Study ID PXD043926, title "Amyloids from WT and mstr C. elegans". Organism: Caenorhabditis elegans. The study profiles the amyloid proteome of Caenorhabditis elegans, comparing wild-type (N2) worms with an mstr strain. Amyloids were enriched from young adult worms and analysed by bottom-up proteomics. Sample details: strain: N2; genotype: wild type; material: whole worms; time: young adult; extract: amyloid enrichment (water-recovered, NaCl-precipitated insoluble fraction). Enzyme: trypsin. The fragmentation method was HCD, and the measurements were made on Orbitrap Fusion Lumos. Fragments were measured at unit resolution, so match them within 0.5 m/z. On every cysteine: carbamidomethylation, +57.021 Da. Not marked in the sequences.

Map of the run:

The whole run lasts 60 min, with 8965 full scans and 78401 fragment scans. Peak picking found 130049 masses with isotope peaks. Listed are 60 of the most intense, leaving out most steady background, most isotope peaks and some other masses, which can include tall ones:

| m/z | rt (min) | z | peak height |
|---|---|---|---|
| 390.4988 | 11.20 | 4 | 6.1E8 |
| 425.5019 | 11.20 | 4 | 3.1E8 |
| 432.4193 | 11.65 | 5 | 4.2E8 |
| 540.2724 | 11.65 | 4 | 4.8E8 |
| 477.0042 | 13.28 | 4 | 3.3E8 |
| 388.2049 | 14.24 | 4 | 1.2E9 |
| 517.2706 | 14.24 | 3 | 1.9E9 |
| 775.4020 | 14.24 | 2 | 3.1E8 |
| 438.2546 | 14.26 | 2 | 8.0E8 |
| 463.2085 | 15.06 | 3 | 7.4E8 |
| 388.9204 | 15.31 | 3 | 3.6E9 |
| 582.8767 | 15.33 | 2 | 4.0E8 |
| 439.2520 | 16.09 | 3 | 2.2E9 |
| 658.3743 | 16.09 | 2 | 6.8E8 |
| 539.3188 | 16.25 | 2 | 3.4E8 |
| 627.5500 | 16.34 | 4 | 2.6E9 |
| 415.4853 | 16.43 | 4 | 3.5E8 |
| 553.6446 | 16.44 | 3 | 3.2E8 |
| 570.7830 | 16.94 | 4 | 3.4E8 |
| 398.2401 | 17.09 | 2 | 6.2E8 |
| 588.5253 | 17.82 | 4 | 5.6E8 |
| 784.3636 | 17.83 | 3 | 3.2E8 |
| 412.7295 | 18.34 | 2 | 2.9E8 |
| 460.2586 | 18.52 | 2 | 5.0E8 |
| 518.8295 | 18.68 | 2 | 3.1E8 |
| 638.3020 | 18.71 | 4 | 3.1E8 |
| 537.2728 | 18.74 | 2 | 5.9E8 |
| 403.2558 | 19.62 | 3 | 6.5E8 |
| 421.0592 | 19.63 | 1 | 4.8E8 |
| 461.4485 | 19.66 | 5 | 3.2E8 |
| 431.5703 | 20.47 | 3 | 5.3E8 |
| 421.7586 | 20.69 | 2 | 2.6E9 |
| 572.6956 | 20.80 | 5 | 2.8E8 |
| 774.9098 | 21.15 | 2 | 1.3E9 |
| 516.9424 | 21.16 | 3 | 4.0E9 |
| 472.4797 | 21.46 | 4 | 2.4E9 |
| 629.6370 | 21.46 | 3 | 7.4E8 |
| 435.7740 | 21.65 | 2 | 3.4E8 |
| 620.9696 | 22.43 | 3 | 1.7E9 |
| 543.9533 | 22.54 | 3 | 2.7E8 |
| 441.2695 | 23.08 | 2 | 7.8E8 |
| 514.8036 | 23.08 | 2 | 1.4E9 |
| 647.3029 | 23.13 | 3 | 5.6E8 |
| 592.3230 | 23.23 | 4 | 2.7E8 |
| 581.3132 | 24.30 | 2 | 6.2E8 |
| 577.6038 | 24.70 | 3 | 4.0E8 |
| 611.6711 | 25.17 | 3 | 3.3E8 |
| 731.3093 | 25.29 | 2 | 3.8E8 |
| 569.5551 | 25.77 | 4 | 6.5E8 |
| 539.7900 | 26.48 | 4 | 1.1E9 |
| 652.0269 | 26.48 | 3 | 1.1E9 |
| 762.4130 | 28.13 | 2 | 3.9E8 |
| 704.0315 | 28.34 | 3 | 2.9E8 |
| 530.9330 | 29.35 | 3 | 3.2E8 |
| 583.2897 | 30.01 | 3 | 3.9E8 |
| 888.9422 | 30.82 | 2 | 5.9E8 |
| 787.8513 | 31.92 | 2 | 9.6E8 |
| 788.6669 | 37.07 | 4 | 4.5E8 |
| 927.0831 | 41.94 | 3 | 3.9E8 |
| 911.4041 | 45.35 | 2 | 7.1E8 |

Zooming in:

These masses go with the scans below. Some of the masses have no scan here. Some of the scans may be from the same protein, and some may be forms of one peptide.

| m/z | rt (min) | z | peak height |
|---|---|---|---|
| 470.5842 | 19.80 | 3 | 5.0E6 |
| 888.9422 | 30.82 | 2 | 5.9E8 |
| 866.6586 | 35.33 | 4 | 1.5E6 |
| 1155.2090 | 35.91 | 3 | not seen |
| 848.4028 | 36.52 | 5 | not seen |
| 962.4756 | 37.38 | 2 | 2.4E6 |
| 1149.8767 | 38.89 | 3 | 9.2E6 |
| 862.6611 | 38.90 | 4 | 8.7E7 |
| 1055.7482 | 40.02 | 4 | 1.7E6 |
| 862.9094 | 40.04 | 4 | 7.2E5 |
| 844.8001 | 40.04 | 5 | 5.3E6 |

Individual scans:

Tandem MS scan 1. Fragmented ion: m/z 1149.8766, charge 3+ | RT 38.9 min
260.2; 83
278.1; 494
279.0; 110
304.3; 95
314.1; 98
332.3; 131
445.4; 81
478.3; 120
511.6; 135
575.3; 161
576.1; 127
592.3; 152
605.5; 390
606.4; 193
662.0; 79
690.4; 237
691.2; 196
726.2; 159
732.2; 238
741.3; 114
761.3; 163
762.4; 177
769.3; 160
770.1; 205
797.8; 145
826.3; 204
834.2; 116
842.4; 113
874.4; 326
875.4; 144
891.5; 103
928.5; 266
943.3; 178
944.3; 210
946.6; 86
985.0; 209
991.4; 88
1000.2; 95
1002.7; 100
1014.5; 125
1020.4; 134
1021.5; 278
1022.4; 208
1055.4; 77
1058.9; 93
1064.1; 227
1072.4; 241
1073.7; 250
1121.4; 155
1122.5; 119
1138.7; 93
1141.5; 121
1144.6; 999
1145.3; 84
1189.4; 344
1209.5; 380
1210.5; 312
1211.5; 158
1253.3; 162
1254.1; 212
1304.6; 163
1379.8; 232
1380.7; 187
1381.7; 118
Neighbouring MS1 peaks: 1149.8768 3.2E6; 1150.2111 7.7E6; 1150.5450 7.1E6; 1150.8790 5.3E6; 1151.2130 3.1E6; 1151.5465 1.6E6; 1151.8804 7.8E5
Peaks accounted for:
mz,ion
278.1,y2
478.3,y4
592.3,y5
842.4,y7
1072.4,y9
1209.5,y10
605.5,y10++
662.0,y11++
834.2,y15++
304.3,b2
761.3,b6
874.4,b7
1021.5,b8
891.5,b15++
1253.3,b22++
1055.4,y9-NH3
1304.6,y11-H2O
575.3,b9++ or y5-NH3
690.4,b5 or y12++
1379.8,y25++ or y12
875.4,b7 isotope
1022.4,b8 isotope
1210.5,y10 isotope
Suggested sequence: FRCPEALFQPSFLGMESAGIHETSYNSIMK, 99%

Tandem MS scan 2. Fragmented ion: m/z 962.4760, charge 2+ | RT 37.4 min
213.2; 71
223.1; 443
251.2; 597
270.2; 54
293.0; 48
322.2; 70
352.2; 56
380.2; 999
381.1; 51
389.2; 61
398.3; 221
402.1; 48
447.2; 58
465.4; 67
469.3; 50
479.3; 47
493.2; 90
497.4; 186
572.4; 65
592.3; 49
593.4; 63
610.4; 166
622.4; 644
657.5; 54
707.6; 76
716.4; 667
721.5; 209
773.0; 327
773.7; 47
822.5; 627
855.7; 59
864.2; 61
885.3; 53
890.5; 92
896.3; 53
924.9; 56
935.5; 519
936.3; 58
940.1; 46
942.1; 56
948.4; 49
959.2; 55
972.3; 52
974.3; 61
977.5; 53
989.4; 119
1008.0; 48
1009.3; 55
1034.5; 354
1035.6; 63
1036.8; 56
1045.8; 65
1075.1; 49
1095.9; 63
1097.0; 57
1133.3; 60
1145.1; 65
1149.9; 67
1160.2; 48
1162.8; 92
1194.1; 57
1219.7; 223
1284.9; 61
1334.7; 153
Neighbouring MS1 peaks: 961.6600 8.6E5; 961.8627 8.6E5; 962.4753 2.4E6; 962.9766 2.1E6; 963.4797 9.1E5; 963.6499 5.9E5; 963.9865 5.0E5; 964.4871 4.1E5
Peaks accounted for:
mz,ion
322.2,y2
622.4,y5
721.5,y6
822.5,y7
935.5,y8
1034.5,y9
1162.8,y10
1219.7,y11
610.4,y11++
1334.7,y12
716.4,y13++
773.0,y14++
251.2,b2
380.2,b3
493.2,b4
890.5,b8
989.4,b9
572.4,b5-H2O
223.1,a2
352.2,a3
465.4,a4
381.1,b3 isotope
936.3,y8 isotope
1035.6,y9 isotope
Suggested sequence: SYELPDGQVITVGNERF, 99%

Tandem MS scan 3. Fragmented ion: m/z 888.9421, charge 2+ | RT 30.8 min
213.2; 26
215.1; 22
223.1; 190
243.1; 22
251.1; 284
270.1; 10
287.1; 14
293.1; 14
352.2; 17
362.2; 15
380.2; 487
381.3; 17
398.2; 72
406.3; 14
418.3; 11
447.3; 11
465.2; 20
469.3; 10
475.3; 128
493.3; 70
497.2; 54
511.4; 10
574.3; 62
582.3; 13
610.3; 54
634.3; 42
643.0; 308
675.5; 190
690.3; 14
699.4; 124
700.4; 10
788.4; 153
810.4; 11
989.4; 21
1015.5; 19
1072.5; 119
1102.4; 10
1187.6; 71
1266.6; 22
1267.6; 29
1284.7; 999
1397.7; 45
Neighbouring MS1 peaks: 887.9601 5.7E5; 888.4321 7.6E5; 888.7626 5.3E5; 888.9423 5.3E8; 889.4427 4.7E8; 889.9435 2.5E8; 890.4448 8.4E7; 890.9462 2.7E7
Against scan 2, this peptide measures about 147.07 Da lighter. The peaks in common include scan 2's b2, b3, b4 and b9. Shifted by that mass: scan 2's y6 to 574.3 (y5 here), y7 to 675.5 (y6 here), y8 to 788.4 (y7 here), y11 to 1072.5 (y10 here), y12 to 1187.6 (y11 here).
Peaks accounted for:
mz,ion
418.3,y3
574.3,y5
675.5,y6
788.4,y7
1072.5,y10
1187.6,y11
1284.7,y12
643.0,y12++
1397.7,y13
699.4,y13++
251.1,b2
380.2,b3
493.3,b4
989.4,b9
1266.6,y12-H2O
1267.6,y12-NH3
223.1,a2
475.3,y4 or b4-H2O
381.3,b3 isotope
Suggested sequence: SYELPDGQVITVGNER, 99%

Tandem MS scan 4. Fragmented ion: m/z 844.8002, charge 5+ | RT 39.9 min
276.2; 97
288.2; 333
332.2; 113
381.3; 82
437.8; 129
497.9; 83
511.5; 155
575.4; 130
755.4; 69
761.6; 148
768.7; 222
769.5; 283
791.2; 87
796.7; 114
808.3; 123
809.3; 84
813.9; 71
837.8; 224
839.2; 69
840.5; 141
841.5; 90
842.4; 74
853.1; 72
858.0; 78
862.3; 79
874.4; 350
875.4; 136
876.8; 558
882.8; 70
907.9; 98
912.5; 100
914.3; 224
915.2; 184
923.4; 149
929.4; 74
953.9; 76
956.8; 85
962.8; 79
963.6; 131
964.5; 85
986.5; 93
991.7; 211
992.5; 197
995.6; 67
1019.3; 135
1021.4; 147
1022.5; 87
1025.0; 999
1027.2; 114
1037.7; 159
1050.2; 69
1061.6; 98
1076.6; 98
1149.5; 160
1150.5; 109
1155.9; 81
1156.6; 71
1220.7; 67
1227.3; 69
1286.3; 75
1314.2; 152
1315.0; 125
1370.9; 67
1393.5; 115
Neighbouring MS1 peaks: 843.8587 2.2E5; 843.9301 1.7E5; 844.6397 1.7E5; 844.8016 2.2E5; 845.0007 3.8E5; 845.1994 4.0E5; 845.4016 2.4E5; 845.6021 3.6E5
Peaks accounted for:
mz,ion
288.2,y2
791.2,y6
1076.6,y18++
1155.9,y20++
813.9,y21+++
1314.2,y23++
876.8,y23+++
1370.9,y24++
381.3,b6++
874.4,b7
437.8,b7++
1021.4,b8
511.5,b8++
1149.5,b9
575.4,b9++
276.2,a2
875.4,b7 isotope
1022.5,b8 isotope
1150.5,b9 isotope
Suggested sequence: FRCPEALFQPSFLGMESAGIHETSYNSIMKCDIDIR, 99%

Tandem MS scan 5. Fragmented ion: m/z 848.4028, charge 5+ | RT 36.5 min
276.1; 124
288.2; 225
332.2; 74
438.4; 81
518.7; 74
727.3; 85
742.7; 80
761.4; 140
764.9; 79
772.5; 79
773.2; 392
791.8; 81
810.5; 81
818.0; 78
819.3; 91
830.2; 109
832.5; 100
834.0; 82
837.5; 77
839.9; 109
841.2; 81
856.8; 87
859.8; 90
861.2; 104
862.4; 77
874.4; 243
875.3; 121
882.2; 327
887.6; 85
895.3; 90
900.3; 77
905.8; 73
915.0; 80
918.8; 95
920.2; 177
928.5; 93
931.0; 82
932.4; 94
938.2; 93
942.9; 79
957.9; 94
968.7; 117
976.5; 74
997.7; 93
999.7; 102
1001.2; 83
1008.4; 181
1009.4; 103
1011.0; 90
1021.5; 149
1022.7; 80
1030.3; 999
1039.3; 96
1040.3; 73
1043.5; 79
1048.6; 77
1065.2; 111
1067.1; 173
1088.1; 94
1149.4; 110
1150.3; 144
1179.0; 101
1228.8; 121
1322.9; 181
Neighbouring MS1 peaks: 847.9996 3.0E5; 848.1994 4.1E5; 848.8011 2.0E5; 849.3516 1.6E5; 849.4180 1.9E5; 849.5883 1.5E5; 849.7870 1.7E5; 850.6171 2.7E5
Peaks accounted for:
mz,ion
288.2,y2
772.5,y12++
931.0,y15++
819.3,y21+++
882.2,y23+++
968.7,y25+++
997.7,y26+++
761.4,b6
874.4,b7
1021.5,b8
1048.6,y8-H2O
276.1,a2
999.7,b17++ or y16++
1149.4,b9 or b30+++
875.3,b7 isotope
Suggested sequence: FRCPEALFQPSFLGMESAGIHETSYNSIM[Oxidation]KCDIDIR with an M+2 precursor, 75%; alternatively FRCPEALFQPSFLGM[Oxidation]ESAGIHETSYNSIMKCDIDIR with an M+2 precursor, 10%
Positional isomers that this scan does not fully resolve.

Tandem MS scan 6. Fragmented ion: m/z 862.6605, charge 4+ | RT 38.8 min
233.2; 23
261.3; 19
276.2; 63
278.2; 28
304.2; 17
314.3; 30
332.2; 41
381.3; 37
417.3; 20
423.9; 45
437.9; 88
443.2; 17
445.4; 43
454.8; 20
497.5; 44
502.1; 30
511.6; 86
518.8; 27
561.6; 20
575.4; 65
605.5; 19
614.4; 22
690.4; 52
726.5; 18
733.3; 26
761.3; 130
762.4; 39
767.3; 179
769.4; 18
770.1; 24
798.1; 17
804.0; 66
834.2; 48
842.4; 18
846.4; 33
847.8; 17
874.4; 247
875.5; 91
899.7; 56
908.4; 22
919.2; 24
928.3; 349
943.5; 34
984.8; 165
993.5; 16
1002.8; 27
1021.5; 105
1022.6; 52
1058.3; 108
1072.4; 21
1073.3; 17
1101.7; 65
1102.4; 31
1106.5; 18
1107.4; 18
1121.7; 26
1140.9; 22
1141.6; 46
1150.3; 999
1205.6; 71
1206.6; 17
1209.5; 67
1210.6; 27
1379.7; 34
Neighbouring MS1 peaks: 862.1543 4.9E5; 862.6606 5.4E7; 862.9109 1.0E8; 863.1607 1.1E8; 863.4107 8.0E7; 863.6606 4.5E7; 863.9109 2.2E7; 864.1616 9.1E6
Same neutral mass as scan 1, in a different charge state and at about the same time. The peaks in common include that scan's b6, b7, b8, y2, y7, y9, y10 and y15++.
Peaks accounted for:
mz,ion
278.2,y2
842.4,y7
943.5,y8
1072.4,y9
1209.5,y10
834.2,y15++
928.3,y17++
1058.3,y19++
1101.7,y20++
1150.3,y21++
767.3,y21+++
304.2,b2
761.3,b6
381.3,b6++
874.4,b7
437.9,b7++
1021.5,b8
511.6,b8++
276.2,a2
984.8,y18++ or b26-H2O+++
762.4,b6 isotope
875.5,b7 isotope
1022.6,b8 isotope
1073.3,y9 isotope
1210.6,y10 isotope
Suggested sequence: FRCPEALFQPSFLGMESAGIHETSYNSIMK, 99%

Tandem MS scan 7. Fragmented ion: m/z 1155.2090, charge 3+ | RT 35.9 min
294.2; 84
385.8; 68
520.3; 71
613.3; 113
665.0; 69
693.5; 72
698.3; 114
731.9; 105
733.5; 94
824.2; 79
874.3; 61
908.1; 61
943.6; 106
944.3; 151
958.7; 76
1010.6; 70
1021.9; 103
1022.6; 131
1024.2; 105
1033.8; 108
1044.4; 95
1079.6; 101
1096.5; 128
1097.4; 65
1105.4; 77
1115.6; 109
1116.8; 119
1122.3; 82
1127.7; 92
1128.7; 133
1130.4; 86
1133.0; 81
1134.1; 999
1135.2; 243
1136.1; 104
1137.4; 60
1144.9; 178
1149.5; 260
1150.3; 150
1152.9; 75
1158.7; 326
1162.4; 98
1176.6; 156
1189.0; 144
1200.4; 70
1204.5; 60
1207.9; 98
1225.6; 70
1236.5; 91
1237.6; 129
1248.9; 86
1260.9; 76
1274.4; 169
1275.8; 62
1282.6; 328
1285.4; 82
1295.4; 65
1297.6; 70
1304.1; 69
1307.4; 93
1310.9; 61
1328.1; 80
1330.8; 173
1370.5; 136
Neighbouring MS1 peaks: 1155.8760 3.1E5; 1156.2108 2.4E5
Against scan 6, the neutral mass is about 15.99 Da heavier. The peaks in common include that scan's b7. Shifted by that mass: that scan's y2 to 294.2, y10 to 1225.6.
Peaks accounted for:
mz,ion
294.2,y2
1225.6,y10
613.3,y10++
698.3,y12++
874.3,b7
1189.0,b21++
Suggested sequence: FRCPEALFQPSFLGMESAGIHETSYNSIM[Oxidation]K, 90%

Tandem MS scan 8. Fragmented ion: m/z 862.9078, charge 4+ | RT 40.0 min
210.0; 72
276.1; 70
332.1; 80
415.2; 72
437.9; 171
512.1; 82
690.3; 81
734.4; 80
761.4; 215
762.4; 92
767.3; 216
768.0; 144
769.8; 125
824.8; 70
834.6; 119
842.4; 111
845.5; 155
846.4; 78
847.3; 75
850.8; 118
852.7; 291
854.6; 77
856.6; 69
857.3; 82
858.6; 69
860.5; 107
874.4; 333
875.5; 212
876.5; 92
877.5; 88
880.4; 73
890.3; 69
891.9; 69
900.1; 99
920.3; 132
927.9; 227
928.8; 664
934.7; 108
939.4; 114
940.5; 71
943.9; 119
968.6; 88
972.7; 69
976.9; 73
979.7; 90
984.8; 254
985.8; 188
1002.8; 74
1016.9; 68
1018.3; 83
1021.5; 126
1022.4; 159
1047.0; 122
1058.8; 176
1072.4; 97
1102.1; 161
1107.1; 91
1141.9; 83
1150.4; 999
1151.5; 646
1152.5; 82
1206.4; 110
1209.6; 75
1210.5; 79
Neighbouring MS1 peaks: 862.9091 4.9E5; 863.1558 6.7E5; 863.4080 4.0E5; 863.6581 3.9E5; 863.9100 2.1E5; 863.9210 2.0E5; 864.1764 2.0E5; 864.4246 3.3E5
Peaks accounted for:
mz,ion
1210.5,y10
834.6,y15++
900.1,y16++
928.8,y17++
984.8,y18++
1058.8,y19++
1102.1,y20++
1150.4,y21++
690.3,b5
761.4,b6
874.4,b7
437.9,b7++
1021.5,b8
857.3,b7-NH3
276.1,a2
762.4,b6 isotope
875.5,b7 isotope
Suggested sequence: FRCPEALFQPSFLGMESAGIHETSYN[Deamidated]SIMK, 20%; alternatively FRCPEALFQ[Deamidated]PSFLGMESAGIHETSYNSIMK, 20%
Positional isomers that this scan does not fully resolve.

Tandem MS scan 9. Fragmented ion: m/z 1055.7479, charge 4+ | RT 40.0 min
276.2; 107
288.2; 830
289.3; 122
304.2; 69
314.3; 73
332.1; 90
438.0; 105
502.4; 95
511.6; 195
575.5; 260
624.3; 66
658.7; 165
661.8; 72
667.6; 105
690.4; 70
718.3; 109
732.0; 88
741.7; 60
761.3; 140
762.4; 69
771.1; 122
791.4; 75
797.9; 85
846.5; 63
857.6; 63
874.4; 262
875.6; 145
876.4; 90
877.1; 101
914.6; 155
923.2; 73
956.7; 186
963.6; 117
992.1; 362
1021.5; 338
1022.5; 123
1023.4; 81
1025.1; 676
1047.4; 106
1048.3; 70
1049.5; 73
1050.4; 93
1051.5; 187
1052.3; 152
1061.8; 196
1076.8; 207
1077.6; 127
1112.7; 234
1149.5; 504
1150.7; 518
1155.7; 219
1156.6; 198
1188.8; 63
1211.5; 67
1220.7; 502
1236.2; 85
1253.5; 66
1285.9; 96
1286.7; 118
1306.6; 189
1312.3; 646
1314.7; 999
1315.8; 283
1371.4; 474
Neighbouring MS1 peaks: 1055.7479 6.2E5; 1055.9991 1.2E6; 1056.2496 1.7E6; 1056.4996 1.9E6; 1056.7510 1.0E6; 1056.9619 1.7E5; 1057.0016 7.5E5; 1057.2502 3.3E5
The same neutral mass as scan 4, in a different charge state and at about the same time. Shared peaks include that scan's b8, b8++, b9, b9++, y2, y6, y18++ and y20++.
Peaks accounted for:
mz,ion
288.2,y2
791.4,y6
1050.4,y8
923.2,y15++
1076.8,y18++
718.3,y18+++
1155.7,y20++
1285.9,y22++
1306.6,y34+++
304.2,b2
690.4,b5
761.3,b6
874.4,b7
438.0,b7++
1021.5,b8
511.6,b8++
1149.5,b9
575.5,b9++
667.6,b11++
1188.8,b21++
1253.5,b22++
276.2,a2
846.5,a7
1051.5,parent-H2O++++
762.4,b6 isotope
875.6,b7 isotope
1022.5,b8 isotope
Suggested sequence: FRCPEALFQPSFLGMESAGIHETSYNSIMKCDIDIR, 99%

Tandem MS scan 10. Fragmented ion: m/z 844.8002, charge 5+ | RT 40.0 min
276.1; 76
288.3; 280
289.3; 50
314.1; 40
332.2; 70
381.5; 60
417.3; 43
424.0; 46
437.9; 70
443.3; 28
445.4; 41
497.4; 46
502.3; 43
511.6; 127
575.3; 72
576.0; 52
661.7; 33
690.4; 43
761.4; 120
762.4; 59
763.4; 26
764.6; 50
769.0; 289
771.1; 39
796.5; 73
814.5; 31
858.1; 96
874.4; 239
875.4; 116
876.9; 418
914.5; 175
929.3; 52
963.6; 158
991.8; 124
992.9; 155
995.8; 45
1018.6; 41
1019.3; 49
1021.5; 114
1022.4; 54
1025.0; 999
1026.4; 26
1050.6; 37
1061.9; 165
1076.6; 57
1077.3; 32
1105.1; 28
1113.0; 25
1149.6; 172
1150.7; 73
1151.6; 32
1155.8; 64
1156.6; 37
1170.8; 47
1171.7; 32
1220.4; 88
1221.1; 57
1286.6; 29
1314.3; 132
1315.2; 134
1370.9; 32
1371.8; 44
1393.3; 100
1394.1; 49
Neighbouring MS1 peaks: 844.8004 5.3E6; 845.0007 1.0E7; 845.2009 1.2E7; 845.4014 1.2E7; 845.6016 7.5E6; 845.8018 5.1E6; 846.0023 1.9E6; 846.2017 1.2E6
The same precursor as scan 4 and at about the same time. The peaks in common include scan 4's b8, b8++, b9, b9++, y2, y18++, y23++ and y23+++.
Peaks accounted for:
mz,ion
288.3,y2
1050.6,y8
991.8,y16++
1076.6,y18++
1220.4,y21++
1314.3,y23++
876.9,y23+++
914.5,y24+++
963.6,y25+++
690.4,b5
761.4,b6
874.4,b7
437.9,b7++
1021.5,b8
511.6,b8++
1149.6,b9
575.3,b9++
276.1,a2
762.4,b6 isotope
875.4,b7 isotope
1022.4,b8 isotope
1150.7,b9 isotope
Suggested sequence: FRCPEALFQPSFLGMESAGIHETSYNSIMKCDIDIR, 90%

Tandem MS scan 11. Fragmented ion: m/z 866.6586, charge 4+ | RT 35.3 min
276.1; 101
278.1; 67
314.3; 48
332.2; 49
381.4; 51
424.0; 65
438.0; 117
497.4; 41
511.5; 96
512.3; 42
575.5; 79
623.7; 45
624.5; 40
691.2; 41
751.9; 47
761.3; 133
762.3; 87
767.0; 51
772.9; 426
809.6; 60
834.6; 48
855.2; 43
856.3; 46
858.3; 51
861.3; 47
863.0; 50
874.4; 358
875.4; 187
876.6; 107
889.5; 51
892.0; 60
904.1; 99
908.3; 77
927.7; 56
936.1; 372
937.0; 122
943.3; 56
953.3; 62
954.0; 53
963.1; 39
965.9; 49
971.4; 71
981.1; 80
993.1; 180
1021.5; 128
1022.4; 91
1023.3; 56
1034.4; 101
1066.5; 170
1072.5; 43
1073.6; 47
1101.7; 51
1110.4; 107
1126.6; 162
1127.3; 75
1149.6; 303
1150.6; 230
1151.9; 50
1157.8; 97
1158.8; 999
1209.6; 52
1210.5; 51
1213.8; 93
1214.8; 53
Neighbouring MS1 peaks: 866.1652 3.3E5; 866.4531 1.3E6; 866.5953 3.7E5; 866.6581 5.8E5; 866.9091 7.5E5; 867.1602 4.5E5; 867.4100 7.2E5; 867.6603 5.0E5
Compared with scan 6, this peptide measures about 15.99 Da heavier. The peaks in common include that scan's b7, b7++, b8, b8++, y2, y8, y9 and y10. Moved by the same mass, divided by the ion's charge: that scan's y17++ to 936.1, y21++ to 1157.8.
Peaks accounted for:
mz,ion
278.1,y2
943.3,y8
1072.5,y9
1209.6,y10
936.1,y17++
1157.8,y21++
761.3,b6
874.4,b7
438.0,b7++
1021.5,b8
511.5,b8++
1149.6,b9
904.1,b24+++
276.1,a2
1034.4,b18-NH3++ or b18-H2O++
875.4,b7 isotope
1022.4,b8 isotope
1150.6,b9 isotope
Suggested sequence: FRCPEALFQPSFLGM[Oxidation]ESAGIHETSYNSIMK, 85%

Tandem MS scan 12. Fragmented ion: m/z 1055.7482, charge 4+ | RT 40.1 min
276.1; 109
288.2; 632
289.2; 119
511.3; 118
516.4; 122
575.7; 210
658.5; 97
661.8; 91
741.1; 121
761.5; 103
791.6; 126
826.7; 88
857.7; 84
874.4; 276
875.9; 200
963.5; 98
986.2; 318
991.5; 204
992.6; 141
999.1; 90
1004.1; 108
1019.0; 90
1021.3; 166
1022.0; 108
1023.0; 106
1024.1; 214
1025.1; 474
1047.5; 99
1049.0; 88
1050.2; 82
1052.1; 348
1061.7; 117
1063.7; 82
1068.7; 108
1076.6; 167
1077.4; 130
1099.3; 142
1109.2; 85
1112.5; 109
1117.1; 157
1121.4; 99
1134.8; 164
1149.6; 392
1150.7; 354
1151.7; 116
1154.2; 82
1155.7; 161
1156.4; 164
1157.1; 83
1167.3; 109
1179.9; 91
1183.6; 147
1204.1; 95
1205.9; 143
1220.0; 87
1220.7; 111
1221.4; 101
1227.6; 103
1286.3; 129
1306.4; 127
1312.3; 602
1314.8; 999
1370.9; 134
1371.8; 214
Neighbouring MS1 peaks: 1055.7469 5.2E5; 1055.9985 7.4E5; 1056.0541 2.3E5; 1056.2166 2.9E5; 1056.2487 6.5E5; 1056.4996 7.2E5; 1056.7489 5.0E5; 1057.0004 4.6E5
The same neutral mass as scan 4, at another charge and at about the same time. The peaks in common include that scan's b8, b8++, b9, y2, y6, y18++, y20++ and y24++.
Peaks accounted for:
mz,ion
288.2,y2
516.4,y4
791.6,y6
1076.6,y18++
1112.5,y19++
1155.7,y20++
1220.0,y21++
1370.9,y24++
1154.2,y30+++
761.5,b6
874.4,b7
1021.3,b8
511.3,b8++
1149.6,b9
741.1,b12++
1063.7,b19++
276.1,a2
1150.7,b9 isotope
Suggested sequence: FRCPEALFQPSFLGMESAGIHETSYNSIMKCDIDIR, 99%

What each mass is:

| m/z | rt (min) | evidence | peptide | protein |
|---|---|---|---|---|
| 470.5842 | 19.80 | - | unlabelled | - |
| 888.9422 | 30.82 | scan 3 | SYELPDGQVITVGNER | act-4 (or a close relative) |
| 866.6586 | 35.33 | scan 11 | FRCPEALFQPSFLGM[Oxidation]ESAGIHETSYNSIMK | act-4 (or a close relative) |
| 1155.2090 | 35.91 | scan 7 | FRCPEALFQPSFLGMESAGIHETSYNSIM[Oxidation]K | act-4 (or a close relative) |
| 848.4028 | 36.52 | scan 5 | FRCPEALFQPSFLGMESAGIHETSYNSIM[Oxidation]KCDIDIR with an M+2 precursor (uncertain) | act-4 (or a close relative), if the peptide is right |
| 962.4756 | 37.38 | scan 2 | SYELPDGQVITVGNERF | act-4 (or a close relative) |
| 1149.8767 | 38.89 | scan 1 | FRCPEALFQPSFLGMESAGIHETSYNSIMK | act-4 (or a close relative) |
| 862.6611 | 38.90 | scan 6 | FRCPEALFQPSFLGMESAGIHETSYNSIMK | act-4 (or a close relative) |
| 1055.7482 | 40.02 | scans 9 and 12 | FRCPEALFQPSFLGMESAGIHETSYNSIMKCDIDIR | act-4 (or a close relative) |
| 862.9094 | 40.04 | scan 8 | FRCPEALFQPSFLGMESAGIHETSYN[Deamidated]SIMK (only a guess) | act-4 (or a close relative), if the peptide is right |
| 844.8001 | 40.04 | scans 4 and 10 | FRCPEALFQPSFLGMESAGIHETSYNSIMKCDIDIR | act-4 (or a close relative) |

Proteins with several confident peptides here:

- Scans 1, 2, 3, 4, 6, 7, 9, 10, 11 and 12: 4 peptides of Actin-4 (act-4, P10986). These scans cover residues 240-291 of its 376 residues. Each could also come from a close relative. Scans 5 and 8 may belong here too.